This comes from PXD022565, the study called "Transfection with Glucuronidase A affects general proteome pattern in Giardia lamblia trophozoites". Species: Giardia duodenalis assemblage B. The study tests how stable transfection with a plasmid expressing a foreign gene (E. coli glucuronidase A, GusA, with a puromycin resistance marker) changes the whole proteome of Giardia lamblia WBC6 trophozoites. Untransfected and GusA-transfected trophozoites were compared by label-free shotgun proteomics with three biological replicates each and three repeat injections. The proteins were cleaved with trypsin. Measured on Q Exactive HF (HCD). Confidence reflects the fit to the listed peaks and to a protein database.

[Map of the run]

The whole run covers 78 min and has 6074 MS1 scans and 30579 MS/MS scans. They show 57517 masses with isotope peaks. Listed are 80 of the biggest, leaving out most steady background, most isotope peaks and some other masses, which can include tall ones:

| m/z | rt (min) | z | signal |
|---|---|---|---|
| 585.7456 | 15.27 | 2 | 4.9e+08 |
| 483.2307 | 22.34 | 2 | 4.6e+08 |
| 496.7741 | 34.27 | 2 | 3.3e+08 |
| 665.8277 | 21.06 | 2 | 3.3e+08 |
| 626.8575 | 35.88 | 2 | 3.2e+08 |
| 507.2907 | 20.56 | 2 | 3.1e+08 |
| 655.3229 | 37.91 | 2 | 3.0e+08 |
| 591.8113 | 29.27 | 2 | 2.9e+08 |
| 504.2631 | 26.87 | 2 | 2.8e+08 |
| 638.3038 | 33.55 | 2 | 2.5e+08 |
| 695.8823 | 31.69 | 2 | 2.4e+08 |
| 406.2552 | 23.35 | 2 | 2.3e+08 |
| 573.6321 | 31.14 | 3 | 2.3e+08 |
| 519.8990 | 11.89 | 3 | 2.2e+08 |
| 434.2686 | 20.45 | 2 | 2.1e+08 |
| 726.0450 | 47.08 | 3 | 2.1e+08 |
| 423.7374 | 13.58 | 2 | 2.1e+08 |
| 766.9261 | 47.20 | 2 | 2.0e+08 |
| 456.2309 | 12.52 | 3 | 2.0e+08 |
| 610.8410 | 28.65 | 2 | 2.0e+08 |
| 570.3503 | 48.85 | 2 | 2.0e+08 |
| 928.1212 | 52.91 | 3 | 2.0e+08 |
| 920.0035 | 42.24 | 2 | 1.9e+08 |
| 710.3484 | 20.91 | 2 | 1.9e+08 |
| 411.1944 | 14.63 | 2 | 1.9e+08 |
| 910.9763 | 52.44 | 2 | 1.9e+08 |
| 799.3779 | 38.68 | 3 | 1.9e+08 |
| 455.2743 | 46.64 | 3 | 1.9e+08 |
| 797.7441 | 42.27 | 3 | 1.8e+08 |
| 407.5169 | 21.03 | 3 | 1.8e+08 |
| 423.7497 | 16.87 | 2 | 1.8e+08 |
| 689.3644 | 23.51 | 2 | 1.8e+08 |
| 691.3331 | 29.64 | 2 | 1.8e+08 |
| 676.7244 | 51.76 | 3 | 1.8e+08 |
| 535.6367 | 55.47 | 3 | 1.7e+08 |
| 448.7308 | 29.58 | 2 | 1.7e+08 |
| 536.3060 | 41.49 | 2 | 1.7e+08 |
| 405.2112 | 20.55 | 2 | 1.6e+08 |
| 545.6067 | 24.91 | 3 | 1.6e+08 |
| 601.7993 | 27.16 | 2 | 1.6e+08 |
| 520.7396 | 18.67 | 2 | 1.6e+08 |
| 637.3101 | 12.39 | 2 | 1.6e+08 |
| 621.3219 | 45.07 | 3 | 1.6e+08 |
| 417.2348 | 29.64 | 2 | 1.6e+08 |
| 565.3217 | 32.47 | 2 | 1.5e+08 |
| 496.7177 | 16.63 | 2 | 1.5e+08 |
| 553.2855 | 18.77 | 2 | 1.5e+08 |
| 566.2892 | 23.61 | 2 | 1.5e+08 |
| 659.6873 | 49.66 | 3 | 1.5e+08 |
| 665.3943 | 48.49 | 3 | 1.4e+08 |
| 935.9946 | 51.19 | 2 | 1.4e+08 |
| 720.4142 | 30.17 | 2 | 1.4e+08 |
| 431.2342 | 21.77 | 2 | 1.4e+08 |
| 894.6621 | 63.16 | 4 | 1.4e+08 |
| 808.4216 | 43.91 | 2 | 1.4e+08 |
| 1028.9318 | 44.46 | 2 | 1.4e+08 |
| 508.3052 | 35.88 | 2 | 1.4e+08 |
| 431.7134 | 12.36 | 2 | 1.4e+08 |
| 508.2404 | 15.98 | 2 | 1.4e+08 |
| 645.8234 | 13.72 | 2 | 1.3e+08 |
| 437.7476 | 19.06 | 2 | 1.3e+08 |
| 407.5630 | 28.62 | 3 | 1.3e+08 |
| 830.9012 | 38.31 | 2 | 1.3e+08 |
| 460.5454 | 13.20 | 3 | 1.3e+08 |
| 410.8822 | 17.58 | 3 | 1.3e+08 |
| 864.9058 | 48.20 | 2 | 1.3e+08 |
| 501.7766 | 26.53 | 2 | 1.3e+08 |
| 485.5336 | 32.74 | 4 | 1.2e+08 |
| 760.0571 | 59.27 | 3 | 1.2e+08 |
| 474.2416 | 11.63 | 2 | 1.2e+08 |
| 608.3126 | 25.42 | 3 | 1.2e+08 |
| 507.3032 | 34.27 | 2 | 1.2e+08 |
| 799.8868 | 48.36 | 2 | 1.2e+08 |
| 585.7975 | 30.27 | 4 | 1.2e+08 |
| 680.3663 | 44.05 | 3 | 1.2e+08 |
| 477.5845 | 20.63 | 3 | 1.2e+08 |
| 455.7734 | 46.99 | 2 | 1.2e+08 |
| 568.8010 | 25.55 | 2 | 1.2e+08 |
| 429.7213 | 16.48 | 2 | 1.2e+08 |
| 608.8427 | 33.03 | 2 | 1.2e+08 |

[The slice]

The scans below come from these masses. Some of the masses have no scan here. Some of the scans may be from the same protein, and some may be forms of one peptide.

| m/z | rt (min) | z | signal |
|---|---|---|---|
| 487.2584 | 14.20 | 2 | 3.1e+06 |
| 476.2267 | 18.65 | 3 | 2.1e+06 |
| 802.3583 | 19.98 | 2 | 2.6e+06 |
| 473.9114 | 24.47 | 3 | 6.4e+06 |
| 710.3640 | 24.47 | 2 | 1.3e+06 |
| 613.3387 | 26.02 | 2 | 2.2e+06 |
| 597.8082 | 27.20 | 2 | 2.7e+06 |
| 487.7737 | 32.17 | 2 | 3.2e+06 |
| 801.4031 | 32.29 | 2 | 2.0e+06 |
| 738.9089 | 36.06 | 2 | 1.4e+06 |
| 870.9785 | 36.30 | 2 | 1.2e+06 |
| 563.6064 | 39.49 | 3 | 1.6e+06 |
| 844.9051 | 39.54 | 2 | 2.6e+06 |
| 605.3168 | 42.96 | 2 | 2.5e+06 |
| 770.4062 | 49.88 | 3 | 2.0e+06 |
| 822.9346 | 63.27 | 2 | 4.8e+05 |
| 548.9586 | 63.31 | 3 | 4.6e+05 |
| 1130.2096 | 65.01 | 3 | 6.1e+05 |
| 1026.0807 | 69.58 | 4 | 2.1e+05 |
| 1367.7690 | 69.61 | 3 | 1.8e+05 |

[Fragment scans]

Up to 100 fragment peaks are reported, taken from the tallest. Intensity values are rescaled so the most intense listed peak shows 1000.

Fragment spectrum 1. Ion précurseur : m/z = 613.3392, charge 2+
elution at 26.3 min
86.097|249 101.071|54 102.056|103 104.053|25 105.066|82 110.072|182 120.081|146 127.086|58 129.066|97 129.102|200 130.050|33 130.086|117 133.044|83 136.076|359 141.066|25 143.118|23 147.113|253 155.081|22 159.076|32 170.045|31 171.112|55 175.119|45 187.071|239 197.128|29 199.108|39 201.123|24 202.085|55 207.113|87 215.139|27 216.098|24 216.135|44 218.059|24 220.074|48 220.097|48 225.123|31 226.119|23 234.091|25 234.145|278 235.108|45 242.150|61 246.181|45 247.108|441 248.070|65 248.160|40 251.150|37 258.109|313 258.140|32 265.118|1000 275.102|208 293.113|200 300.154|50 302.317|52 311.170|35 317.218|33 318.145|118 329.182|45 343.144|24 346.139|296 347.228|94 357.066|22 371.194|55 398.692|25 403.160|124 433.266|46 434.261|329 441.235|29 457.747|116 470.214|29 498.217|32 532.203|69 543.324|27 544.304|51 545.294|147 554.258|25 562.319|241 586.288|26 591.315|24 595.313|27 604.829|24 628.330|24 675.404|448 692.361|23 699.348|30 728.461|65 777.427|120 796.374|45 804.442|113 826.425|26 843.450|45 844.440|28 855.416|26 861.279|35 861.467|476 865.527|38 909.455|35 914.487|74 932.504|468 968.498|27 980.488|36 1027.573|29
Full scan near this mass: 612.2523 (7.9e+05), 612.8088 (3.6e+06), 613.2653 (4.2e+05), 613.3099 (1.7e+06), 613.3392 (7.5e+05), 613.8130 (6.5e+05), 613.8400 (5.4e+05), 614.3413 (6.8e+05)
Top hit: C[Carbamidomethyl]SLHGQLLAVK (0.90)
Fragment annotation:
147.11: y1
246.18: y2
317.22: y3
728.46: y7
865.53: y8
433.27: y8^2
248.07: b2
498.22: b4
796.37: b7
398.69: b7^2
909.46: b8
980.49: b9
129.10: y1-H2O
130.09: y1-NH3
343.14: b3-H2O
133.04: a1
220.07: a2
604.83: precursor-NH3^2
86.10: L/I immonium
101.07: Q immonium
110.07: H immonium
Probable co-eluting peptide: EYAGEIQSLSK (2+), giving y2 234.15, b2 293.11, y3 347.23, y4 434.26, y5 562.32, y6 675.40, y7 804.44, y8 861.47, y9 932.50

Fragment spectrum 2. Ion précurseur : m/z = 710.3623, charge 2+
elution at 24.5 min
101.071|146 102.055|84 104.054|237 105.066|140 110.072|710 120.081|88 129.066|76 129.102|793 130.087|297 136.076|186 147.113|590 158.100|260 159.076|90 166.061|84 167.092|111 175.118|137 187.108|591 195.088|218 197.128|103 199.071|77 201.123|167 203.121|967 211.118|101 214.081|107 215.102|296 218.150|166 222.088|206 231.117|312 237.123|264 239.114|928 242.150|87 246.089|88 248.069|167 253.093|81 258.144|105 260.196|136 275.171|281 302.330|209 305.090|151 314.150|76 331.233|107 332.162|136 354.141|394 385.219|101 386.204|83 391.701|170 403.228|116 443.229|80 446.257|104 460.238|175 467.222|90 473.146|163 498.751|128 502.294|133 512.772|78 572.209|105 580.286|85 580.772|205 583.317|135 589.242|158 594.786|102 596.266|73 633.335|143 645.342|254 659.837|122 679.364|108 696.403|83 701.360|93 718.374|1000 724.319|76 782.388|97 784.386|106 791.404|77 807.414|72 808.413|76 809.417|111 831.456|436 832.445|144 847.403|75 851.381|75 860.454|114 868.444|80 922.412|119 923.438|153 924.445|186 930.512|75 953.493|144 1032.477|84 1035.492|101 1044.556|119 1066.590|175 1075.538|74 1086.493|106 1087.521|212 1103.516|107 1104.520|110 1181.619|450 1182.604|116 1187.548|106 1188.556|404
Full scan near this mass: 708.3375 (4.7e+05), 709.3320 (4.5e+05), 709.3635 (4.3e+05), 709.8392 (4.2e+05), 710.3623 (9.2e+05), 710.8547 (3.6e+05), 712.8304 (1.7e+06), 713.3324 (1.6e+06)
Top hit: THDIEQLHDALK (0.99)
Fragment annotation:
147.11: y1
260.20: y2
331.23: y3
446.26: y4
583.32: y5
696.40: y6
953.49: y8
1066.59: y9
1181.62: y10
659.84: y11^2
239.11: b2
354.14: b3
467.22: b4
596.27: b5
724.32: b6
580.77: b10^2
129.10: y1-H2O
130.09: y1-NH3
679.36: y6-NH3
211.12: a2
701.36: precursor-H2O^2
101.07: Q immonium
102.06: E immonium
110.07: H immonium

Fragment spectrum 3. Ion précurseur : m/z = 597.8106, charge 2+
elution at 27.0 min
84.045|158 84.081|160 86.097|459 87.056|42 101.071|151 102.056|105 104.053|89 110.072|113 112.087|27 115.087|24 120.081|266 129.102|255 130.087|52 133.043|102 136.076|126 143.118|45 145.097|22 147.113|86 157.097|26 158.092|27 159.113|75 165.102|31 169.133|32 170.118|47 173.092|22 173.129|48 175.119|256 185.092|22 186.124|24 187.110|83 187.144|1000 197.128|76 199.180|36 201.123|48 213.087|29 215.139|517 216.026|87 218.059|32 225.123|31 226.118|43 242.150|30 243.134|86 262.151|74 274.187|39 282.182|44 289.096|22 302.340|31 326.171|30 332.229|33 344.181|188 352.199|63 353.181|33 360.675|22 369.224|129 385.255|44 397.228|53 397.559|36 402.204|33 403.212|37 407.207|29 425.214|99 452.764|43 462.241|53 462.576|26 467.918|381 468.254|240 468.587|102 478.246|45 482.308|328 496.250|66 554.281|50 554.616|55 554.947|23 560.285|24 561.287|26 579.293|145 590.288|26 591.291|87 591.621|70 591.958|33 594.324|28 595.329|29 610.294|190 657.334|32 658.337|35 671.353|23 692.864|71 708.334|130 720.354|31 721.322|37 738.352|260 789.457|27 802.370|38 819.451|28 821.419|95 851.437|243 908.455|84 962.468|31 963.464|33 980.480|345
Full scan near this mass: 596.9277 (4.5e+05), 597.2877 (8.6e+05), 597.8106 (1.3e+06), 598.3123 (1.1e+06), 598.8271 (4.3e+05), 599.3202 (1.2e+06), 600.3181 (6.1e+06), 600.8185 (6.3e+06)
Top hit: TLELQNAYSR (0.99)
From: Coiled-coil protein (QR46_0215, A0A132P0A8)
Fragment annotation:
175.12: y1
262.15: y2
425.21: y3
496.25: y4
610.29: y5
738.35: y6
851.44: y7
980.48: y8
215.14: b2
344.18: b3
158.09: y1-NH3
407.21: y3-H2O
478.25: y4-H2O
721.32: y6-NH3
360.68: y6-H2O^2
962.47: y8-H2O
197.13: b2-H2O
326.17: b3-H2O
187.14: a2
225.12: int LE-H2O
242.15: int LQ
243.13: int LE
84.05: E-H2O immonium
86.10: L/I immonium
87.06: N immonium
101.07: Q immonium
102.06: E immonium
112.09: R-NH3 immonium
136.08: Y immonium
963.46: y8-H2O isotope

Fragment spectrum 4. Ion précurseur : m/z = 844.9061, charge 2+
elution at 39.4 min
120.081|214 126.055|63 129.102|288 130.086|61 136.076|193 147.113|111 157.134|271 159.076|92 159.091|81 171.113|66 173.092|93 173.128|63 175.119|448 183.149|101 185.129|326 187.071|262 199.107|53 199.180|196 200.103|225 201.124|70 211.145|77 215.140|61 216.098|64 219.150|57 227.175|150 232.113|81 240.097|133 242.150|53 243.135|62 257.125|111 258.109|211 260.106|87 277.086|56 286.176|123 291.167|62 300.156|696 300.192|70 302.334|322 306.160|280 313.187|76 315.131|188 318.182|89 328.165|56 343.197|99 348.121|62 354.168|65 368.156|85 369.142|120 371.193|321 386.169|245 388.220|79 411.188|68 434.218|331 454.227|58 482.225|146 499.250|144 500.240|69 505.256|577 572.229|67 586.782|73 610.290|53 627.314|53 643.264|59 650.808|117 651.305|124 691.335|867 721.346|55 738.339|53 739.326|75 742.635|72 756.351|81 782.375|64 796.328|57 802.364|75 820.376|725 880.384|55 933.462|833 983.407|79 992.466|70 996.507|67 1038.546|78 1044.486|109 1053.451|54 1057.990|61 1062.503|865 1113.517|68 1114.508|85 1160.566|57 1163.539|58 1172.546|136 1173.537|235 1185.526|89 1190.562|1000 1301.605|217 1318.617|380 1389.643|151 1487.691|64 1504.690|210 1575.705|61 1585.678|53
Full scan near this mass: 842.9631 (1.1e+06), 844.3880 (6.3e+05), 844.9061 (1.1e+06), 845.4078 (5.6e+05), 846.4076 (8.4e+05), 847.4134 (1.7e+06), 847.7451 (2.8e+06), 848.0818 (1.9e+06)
Top hit: IADAQQELEWAQMR (0.99)
Fragment annotation:
175.12: y1
306.16: y2
434.22: y3
505.26: y4
691.34: y5
820.38: y6
933.46: y7
1062.50: y8
1190.56: y9
1318.62: y10
1504.69: y12
185.13: b2
300.16: b3
371.19: b4
499.25: b5
627.31: b6
756.35: b7
802.36: y6-H2O
1044.49: y8-H2O
1172.55: y9-H2O
1173.54: y9-NH3
586.78: y9-H2O^2
1301.61: y10-NH3
650.81: y10-H2O^2
651.31: y10-NH3^2
482.23: b5-NH3
610.29: b6-NH3
738.34: b7-H2O
739.33: b7-NH3
157.13: a2
343.20: a4
159.08: int AD-CO
187.07: int AD
200.10: int AQ
215.14: int EL-CO
232.11: int QM-CO
240.10: int QE-H2O
243.14: int EL
257.13: int QQ
258.11: int QE
260.11: int QM
315.13: int DAQ
368.16: int QQE-H2O
386.17: int QQE
159.09: W immonium

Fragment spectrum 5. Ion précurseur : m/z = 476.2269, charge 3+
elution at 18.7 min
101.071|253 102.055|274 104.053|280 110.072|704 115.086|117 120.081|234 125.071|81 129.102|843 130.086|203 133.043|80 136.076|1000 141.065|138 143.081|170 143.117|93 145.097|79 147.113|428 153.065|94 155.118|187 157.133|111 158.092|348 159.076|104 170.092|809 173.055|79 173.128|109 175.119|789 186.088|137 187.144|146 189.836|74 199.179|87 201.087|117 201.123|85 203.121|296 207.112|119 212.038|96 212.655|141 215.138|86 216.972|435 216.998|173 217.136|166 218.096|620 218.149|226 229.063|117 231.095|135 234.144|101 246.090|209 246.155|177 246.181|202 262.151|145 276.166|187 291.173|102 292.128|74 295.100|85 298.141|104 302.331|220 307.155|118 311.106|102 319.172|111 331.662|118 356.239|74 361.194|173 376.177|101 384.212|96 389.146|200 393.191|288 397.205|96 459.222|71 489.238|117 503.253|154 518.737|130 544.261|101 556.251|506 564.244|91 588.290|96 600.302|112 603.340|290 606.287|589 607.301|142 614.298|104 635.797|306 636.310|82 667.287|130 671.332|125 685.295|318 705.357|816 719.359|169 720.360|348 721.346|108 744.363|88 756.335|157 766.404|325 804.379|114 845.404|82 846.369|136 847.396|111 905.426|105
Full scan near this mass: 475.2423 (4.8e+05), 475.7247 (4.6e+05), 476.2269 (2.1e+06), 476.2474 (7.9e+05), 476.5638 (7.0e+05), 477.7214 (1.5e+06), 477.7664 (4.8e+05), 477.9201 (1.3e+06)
Top hit: AKEAAEAAEYSMR (0.90)
From: Coiled-coil protein (QR46_0215, A0A132P0A8)
Fragment annotation:
175.12: y1
393.19: y3
556.25: y4
685.30: y5
756.34: y6
600.30: b6
671.33: b7
158.09: y1-NH3
667.29: y5-H2O
102.06: E immonium
104.05: M immonium
136.08: Y immonium

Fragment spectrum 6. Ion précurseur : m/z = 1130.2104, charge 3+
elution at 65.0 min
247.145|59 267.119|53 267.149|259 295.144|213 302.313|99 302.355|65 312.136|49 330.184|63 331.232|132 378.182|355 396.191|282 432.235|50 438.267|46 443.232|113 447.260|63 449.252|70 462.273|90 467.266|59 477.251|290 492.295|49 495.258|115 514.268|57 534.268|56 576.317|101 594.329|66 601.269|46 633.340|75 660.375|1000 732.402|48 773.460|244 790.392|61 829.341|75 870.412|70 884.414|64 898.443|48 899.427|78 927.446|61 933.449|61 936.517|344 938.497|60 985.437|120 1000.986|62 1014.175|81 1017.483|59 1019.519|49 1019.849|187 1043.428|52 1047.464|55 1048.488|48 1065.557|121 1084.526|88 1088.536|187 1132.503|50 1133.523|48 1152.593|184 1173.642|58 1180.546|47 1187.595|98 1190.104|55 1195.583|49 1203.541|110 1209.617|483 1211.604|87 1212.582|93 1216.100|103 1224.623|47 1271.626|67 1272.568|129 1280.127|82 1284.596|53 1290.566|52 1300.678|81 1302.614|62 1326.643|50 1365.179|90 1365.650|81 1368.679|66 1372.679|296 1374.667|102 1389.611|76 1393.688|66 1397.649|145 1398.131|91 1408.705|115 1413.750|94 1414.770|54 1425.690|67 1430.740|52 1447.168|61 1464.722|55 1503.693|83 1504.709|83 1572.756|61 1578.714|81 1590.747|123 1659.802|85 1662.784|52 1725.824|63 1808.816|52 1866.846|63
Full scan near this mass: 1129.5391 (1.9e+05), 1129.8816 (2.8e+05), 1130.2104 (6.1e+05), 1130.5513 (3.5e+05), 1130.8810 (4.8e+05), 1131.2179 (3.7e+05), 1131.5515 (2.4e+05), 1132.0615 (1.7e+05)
Top hit: FFTVVGVYDGHGLADFASMYGSEYLPTMLAK as its M+2 isotope (0.99)
From: Phosphoprotein phosphatase 2C/ catalytic domain (QR46_2292, A0A132NUF0)
Fragment annotation:
331.23: y3
462.27: y4
660.38: y6
773.46: y7
936.52: y8
1065.56: y9
1152.59: y10
1209.62: y11
1372.68: y12
1590.75: y14
295.14: b2
396.19: b3
495.26: b4
594.33: b5
1725.82: b16
1572.76: y14-H2O
378.18: b3-H2O
477.25: b4-H2O
576.32: b5-H2O
633.34: b6-H2O
732.40: b7-H2O
1374.67: b13-H2O
933.45: b18-H2O^2
267.15: a2
467.27: a4
443.23: int LPTM
447.26: int FTVV
514.27: int PTMLA

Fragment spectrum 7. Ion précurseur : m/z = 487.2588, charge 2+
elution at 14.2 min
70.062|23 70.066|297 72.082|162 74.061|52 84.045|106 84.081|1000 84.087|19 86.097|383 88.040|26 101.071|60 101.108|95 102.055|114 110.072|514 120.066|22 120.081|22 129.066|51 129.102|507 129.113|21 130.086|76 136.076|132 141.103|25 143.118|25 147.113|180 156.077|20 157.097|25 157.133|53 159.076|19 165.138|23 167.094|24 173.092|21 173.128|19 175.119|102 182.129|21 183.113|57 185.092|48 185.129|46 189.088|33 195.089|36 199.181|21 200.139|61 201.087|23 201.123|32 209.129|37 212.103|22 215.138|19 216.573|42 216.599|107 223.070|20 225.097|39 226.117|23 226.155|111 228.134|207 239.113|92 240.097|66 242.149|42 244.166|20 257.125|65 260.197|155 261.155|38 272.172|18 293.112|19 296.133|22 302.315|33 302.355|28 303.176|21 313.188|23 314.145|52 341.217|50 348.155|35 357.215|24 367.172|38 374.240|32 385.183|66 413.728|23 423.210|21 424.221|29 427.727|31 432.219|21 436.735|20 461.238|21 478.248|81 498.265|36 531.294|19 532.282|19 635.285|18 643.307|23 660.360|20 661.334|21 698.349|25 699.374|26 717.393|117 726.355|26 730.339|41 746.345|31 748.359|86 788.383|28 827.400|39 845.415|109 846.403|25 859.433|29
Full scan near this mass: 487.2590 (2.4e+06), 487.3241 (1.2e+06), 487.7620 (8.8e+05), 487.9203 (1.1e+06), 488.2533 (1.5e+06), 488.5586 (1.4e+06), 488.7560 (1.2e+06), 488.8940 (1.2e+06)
Top hit: KPSYIAGHT (0.99)
From: RER1-like protein-retention of ER protein (QR46_4804, A0A132NMC6)
Fragment annotation:
120.07: y1
257.13: y2
314.15: y3
385.18: y4
498.27: y5
661.33: y6
748.36: y7
845.42: y8
423.21: y8^2
226.16: b2
313.19: b3
717.39: b7
427.73: b8^2
102.06: y1-H2O
239.11: y2-H2O
296.13: y3-H2O
367.17: y4-H2O
827.40: y8-H2O
209.13: b2-NH3
699.37: b7-H2O
101.11: a1
478.25: precursor-H2O^2
242.15: int IAG
348.16: int PSY
461.24: int PSYI
70.07: P immonium
74.06: T immonium
84.08: K-NH3 immonium
86.10: L/I immonium
110.07: H immonium
136.08: Y immonium

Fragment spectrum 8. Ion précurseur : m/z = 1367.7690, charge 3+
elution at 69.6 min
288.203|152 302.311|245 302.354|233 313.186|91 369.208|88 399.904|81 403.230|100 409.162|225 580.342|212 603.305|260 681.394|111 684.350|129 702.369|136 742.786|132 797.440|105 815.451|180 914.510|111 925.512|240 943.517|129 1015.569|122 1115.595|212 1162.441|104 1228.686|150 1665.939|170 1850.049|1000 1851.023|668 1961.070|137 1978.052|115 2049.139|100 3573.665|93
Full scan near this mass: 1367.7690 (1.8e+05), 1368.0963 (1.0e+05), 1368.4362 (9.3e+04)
Top hit: LVDSVTSLVTGQGTVLTPAVLAQPSPVQLLTAQLVAEDLR as its M+1 isotope (0.90)
Fragment annotation:
288.20: y2
403.23: y3
603.31: y5
943.52: y8
1115.60: y10
1228.69: y11
1665.94: y15
1850.05: y17
925.51: y17^2
2049.14: y19
702.37: b7
815.45: b8
914.51: b9
1015.57: b10
1961.07: y18-NH3
684.35: b7-H2O
797.44: b8-H2O
313.19: int LAQ
580.34: int PAVLAQ

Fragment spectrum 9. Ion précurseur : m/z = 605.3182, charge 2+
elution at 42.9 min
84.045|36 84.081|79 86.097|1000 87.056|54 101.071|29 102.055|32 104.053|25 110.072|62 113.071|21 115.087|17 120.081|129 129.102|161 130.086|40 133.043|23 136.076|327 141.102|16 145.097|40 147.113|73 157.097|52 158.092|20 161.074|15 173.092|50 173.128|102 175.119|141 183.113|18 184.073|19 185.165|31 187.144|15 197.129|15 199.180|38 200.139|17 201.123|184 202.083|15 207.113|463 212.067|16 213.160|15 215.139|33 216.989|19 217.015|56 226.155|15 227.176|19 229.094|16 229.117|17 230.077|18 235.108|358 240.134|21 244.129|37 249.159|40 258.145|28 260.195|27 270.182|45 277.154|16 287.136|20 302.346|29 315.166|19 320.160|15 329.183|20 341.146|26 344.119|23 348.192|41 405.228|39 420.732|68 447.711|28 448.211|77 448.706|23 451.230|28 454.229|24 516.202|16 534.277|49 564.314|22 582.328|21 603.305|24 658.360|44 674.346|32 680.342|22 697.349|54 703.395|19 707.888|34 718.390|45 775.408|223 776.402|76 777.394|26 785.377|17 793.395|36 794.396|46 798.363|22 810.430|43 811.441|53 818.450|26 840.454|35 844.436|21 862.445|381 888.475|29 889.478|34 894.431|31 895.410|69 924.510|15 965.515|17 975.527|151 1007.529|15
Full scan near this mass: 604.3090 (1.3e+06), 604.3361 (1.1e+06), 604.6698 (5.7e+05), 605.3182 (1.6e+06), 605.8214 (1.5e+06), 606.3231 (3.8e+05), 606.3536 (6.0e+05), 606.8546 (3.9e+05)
Top hit: AYLSGLAEMVR (0.99)
From: Coiled-coil protein (QR46_0215, A0A132P0A8)
Fragment annotation:
175.12: y1
405.23: y3
718.39: y6
775.41: y7
862.45: y8
975.53: y9
235.11: b2
348.19: b3
158.09: y1-NH3
844.44: y8-H2O
658.36: b7-H2O
207.11: a2
173.13: int LS-CO
183.11: int LS-H2O
201.12: int LS
240.13: int LSG-H2O
249.16: int YL-CO
258.15: int LSG
277.15: int YL
329.18: int SGLA
84.05: E-H2O immonium
86.10: L/I immonium
102.06: E immonium
104.05: M immonium
136.08: Y immonium
Probable co-eluting peptide: DLKPENLLLTANNDIK (3+), giving y1 147.11, b2 229.12, y2 260.20, y5 603.31, y6 674.35, b6 697.35, b7 810.43, y8 888.48

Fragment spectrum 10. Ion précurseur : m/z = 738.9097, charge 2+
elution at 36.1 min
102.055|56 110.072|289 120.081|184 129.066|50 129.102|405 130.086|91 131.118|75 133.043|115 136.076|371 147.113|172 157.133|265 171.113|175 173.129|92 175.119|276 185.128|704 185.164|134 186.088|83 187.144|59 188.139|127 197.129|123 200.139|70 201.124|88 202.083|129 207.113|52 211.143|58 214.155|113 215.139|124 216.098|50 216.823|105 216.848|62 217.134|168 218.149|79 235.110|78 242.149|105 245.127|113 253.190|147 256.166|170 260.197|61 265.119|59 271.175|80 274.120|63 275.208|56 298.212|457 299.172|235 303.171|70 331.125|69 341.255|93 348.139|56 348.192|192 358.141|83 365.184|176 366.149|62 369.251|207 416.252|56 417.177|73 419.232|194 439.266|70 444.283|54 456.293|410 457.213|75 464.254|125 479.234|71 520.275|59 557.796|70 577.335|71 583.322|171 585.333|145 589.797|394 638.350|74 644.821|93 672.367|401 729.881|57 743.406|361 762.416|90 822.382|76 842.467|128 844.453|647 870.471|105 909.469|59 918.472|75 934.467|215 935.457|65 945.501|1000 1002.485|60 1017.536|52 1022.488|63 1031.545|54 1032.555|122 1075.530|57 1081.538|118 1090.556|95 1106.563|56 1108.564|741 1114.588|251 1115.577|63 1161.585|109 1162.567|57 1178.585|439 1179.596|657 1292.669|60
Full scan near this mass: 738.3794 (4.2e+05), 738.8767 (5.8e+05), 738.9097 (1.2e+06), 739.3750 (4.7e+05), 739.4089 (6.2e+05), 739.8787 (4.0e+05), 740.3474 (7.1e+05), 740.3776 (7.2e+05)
Top hit: LAIAYTTASEPLAR (0.99)
Fragment annotation:
175.12: y1
456.29: y4
585.33: y5
672.37: y6
743.41: y7
844.45: y8
945.50: y9
1108.56: y10
1179.60: y11
185.13: b2
298.21: b3
369.25: b4
439.27: y4-NH3
1090.56: y10-H2O
1161.59: y11-H2O
1162.57: y11-NH3
157.13: a2
341.26: a4
211.14: int PL
256.17: int AIA
265.12: int YT
348.19: int IAY
419.23: int AIAY
102.06: E immonium
136.08: Y immonium

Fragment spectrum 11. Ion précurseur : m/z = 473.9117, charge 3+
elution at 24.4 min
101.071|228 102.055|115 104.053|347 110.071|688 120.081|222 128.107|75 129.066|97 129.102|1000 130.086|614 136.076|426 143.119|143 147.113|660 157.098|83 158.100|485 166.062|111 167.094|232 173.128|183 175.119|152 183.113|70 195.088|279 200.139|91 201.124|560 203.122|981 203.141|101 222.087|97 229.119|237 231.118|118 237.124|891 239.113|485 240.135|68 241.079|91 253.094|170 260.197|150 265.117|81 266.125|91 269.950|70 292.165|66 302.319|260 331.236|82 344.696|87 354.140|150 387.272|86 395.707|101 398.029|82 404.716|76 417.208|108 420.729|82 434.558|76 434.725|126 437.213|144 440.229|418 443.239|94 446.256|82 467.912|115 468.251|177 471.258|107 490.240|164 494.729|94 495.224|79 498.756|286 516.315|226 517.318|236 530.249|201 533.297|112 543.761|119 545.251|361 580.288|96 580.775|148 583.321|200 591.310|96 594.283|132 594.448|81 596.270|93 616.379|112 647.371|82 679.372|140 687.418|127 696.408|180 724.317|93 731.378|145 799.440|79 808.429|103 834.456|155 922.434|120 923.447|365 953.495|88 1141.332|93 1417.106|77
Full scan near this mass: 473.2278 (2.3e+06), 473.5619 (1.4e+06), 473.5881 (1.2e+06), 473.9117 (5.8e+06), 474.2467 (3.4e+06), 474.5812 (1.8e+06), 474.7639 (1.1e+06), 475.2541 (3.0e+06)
Same neutral mass as scan 2, in a different charge state and at about the same time. The peaks in common include scan 2's b10^2, y1, y2, y3, y4, y5, y6 and y8.
Top hit: THDIEQLHDALK (0.99)
Fragment annotation:
147.11: y1
260.20: y2
331.24: y3
446.26: y4
583.32: y5
292.17: y5^2
696.41: y6
953.50: y8
591.31: y10^2
440.23: y11^3
239.11: b2
354.14: b3
596.27: b5
724.32: b6
545.25: b9^2
580.78: b10^2
129.10: y1-H2O
130.09: y1-NH3
679.37: y6-NH3
468.25: y8-H2O^2
467.91: precursor-H2O^3
437.21: int LHDA
101.07: Q immonium
102.06: E immonium
110.07: H immonium

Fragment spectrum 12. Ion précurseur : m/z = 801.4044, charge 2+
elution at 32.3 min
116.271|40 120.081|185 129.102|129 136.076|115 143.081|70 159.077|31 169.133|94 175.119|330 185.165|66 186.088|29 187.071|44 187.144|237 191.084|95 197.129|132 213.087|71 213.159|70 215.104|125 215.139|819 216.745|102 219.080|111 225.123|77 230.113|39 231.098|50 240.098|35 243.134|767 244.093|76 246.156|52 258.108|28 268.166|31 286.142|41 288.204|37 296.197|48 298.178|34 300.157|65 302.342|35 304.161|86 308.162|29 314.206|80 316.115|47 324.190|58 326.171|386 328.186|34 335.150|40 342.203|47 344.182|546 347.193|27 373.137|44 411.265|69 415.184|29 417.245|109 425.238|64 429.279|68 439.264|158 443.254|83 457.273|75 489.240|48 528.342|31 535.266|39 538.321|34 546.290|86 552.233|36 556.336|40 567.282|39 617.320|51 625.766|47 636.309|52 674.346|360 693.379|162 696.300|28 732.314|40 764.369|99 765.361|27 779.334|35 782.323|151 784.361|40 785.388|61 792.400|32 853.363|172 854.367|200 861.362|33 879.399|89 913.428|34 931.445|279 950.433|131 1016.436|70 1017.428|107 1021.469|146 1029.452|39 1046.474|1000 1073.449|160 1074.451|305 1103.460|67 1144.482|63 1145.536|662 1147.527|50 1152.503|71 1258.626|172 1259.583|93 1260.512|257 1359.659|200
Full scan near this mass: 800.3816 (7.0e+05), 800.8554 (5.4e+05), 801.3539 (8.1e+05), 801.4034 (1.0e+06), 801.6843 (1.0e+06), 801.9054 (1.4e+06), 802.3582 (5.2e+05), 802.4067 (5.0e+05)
Top hit: LETLVDEQGAEIER (0.99)
From: Coiled-coil protein (QR46_0215, A0A132P0A8)
Fragment annotation:
175.12: y1
304.16: y2
417.25: y3
546.29: y4
617.32: y5
674.35: y6
931.45: y8
1046.47: y9
1145.54: y10
1258.63: y11
243.13: b2
344.18: b3
556.34: b5
1029.45: y9-NH3
225.12: b2-H2O
326.17: b3-H2O
538.32: b5-H2O
215.14: a2
528.34: a5
792.40: precursor-H2O^2
185.17: int LV-CO
186.09: int QG
213.09: int ET-H2O
213.16: int LV
215.10: int VD
230.11: int EQ-CO
231.10: int ET
240.10: int EQ-H2O
258.11: int EQ
296.20: int TLV-H2O
314.21: int TLV
328.19: int LVD
373.14: int DEQ
Probable co-eluting peptide: ELVDAGYASC[Carbamidomethyl]SLC[Carbamidomethyl]R (2+), giving y2 335.15, b3 342.20, y4 535.27, y6 782.32, y7 853.36, y9 1073.45, y10 1144.48

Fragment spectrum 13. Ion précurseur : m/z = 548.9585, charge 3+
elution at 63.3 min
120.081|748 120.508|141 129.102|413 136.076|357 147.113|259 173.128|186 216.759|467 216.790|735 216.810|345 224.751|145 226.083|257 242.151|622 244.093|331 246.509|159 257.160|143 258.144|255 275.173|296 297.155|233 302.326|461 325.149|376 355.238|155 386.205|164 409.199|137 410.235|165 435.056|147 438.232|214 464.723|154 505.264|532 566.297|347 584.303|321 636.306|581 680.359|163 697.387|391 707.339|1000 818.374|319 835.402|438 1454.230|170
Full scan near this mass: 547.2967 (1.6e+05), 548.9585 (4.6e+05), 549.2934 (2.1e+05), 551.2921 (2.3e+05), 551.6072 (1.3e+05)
Top hit: ENVIAGLLQAMTEQK (0.99)
From: Coiled-coil protein (QR46_0215, A0A132P0A8)
Fragment annotation:
147.11: y1
275.17: y2
505.26: y4
636.31: y5
707.34: y6
835.40: y7
244.09: b2
584.30: b6
697.39: b7
129.10: y1-H2O
257.16: y2-H2O
258.14: y2-NH3
386.21: y3-H2O
818.37: y7-NH3
409.20: y7-H2O^2
226.08: b2-H2O
325.15: b3-H2O
438.23: b4-H2O
566.30: b6-H2O
680.36: b7-NH3
242.15: int LQ

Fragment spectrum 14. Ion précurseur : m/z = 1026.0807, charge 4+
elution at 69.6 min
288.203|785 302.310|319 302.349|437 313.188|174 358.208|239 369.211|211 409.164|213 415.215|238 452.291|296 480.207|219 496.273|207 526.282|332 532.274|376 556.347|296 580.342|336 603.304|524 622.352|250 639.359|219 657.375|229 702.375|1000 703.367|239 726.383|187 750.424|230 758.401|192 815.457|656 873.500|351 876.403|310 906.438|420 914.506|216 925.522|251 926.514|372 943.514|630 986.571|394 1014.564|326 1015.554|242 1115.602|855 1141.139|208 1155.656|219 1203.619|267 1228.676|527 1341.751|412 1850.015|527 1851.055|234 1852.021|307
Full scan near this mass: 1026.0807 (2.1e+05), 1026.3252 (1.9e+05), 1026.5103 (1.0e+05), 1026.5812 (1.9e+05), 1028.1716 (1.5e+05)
Top hit: LVDSVTSLVTGQGTVLTPAVLAQPSPVQLLTAQLVAEDLR as its M+1 isotope (0.90)
Fragment annotation:
288.20: y2
532.27: y4
603.30: y5
943.51: y8
1014.56: y9
1115.60: y10
1228.68: y11
1341.75: y12
1850.02: y17
925.52: y17^2
415.22: b4
702.38: b7
815.46: b8
914.51: b9
1015.55: b10
496.27: b5-H2O
369.21: int TPAV
580.34: int PAVLAQ
622.35: int PSPVQL

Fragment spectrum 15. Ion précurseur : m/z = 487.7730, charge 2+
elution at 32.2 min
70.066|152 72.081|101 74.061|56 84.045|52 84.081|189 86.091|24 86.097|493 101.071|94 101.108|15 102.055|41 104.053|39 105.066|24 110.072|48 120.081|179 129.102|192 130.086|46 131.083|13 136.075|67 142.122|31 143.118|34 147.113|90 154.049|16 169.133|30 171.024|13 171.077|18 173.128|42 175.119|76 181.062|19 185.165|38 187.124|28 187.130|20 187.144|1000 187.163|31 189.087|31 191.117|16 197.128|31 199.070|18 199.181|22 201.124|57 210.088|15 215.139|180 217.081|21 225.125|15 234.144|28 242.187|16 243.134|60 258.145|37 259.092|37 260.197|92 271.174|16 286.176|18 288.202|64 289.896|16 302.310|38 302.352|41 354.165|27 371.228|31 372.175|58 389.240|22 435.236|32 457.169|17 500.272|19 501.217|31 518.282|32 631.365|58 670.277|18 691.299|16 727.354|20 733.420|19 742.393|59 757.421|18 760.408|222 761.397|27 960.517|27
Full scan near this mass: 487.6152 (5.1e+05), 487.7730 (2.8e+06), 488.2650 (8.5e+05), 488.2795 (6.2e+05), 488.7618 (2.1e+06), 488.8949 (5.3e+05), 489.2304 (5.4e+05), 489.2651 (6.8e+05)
Top hit: TIELEELK (0.70) / TIEIEELK (0.30)
I/L variants: identical fragment masses.
From: Coiled-coil protein (QR46_0215, A0A132P0A8)
Fragment annotation (first sequence):
147.11: y1
260.20: y2
389.24: y3
518.28: y4
631.37: y5
760.41: y6
215.14: b2
129.10: y1-H2O
130.09: y1-NH3
242.19: y2-H2O
371.23: y3-H2O
500.27: y4-H2O
742.39: y6-H2O
197.13: b2-H2O
74.06: a1
187.14: a2
225.13: int IE-H2O
243.13: int IE
259.09: int EE
354.17: int ELE-H2O
372.18: int ELE
501.22: int ELEE
84.05: E-H2O immonium
84.08: K-NH3 immonium
86.10: L/I immonium
101.11: K immonium
102.06: E immonium

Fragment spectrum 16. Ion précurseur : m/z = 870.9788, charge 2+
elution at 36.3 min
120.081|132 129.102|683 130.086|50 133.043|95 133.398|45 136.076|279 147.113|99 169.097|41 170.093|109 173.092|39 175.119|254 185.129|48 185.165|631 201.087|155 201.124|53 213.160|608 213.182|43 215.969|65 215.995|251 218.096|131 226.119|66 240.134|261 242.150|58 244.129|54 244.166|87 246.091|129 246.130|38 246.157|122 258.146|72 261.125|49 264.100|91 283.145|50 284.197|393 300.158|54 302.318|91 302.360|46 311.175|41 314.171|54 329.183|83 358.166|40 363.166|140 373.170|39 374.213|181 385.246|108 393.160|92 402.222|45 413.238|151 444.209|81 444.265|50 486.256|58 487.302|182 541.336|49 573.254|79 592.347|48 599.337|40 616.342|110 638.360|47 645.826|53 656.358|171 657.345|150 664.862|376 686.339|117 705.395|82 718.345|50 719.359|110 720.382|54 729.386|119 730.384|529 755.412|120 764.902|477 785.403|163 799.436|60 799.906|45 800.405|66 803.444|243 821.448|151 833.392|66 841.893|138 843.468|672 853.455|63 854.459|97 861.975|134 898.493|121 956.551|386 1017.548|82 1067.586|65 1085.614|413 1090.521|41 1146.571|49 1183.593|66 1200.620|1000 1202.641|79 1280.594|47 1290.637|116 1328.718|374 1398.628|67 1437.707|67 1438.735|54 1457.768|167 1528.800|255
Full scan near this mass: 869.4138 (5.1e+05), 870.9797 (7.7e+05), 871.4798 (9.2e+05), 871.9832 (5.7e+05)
Top hit: VIAEKDEIINELQAR (0.70) / VIAEKDELINELQAR (0.30)
I/L variants: identical fragment masses.
From: Coiled-coil protein (QR46_0215, A0A132P0A8)
Fragment annotation (first sequence):
175.12: y1
246.16: y2
374.21: y3
487.30: y4
616.34: y5
730.38: y6
843.47: y7
956.55: y8
1200.62: y10
1328.72: y11
664.86: y11^2
1457.77: y12
729.39: y12^2
1528.80: y13
764.90: y13^2
821.45: y14^2
213.16: b2
284.20: b3
413.24: b4
541.34: b5
656.36: b6
785.40: b7
898.49: b8
1067.59: y9-H2O
1183.59: y10-NH3
720.38: y12-H2O^2
638.36: b6-H2O
185.17: a2
385.25: a4
861.98: precursor-H2O^2
173.09: int AE-CO
185.13: int IA
201.09: int AE
240.13: int EK-H2O
242.15: int LQ
244.13: int KD
258.15: int EK
314.17: int IAE
329.18: int AEK
373.17: int EKD
444.21: int AEKD
486.26: int KDEI

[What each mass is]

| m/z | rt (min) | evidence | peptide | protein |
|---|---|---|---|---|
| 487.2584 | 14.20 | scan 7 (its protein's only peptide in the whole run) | KPSYIAGHT | RER1-like protein-retention of ER protein (A0A132NMC6) (rests on one peptide) |
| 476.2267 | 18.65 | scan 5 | AKEAAEAAEYSMR | Coiled-coil protein (A0A132P0A8) |
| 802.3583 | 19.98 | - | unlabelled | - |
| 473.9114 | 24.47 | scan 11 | THDIEQLHDALK | - |
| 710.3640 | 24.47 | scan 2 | THDIEQLHDALK | - |
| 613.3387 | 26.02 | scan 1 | C[Carbamidomethyl]SLHGQLLAVK | - |
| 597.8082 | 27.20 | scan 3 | TLELQNAYSR | Coiled-coil protein (A0A132P0A8) |
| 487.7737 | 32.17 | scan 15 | TIELEELK (I or L uncertain) | Coiled-coil protein (A0A132P0A8) |
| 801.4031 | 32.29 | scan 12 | LETLVDEQGAEIER | Coiled-coil protein (A0A132P0A8) |
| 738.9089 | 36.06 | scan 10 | LAIAYTTASEPLAR | - |
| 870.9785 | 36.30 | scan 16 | VIAEKDEIINELQAR (I or L uncertain) | Coiled-coil protein (A0A132P0A8) |
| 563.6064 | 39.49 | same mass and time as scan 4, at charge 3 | IADAQQELEWAQMR | - |
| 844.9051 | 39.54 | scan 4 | IADAQQELEWAQMR | - |
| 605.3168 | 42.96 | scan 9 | AYLSGLAEMVR | Coiled-coil protein (A0A132P0A8) |
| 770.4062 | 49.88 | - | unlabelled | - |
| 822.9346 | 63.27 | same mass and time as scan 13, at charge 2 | ENVIAGLLQAMTEQK | Coiled-coil protein (A0A132P0A8) |
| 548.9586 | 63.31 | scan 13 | ENVIAGLLQAMTEQK | Coiled-coil protein (A0A132P0A8) |
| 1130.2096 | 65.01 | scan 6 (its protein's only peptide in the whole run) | FFTVVGVYDGHGLADFASMYGSEYLPTMLAK as its M+2 isotope | Phosphoprotein phosphatase 2C/ catalytic domain (A0A132NUF0) (rests on one peptide) |
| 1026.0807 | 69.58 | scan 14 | LVDSVTSLVTGQGTVLTPAVLAQPSPVQLLTAQLVAEDLR as its M+1 isotope | - |
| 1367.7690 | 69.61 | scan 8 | LVDSVTSLVTGQGTVLTPAVLAQPSPVQLLTAQLVAEDLR as its M+1 isotope | - |

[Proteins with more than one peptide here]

- Scans 3, 5, 9, 12, 13, 15 and 16: 7 peptides of Coiled-coil protein (QR46_0215, A0A132P0A8). These scans cover residues 175-185, 390-397, 415-428, 652-661, 799-813, 1114-1126 and 1163-1177 of its 1261 residues.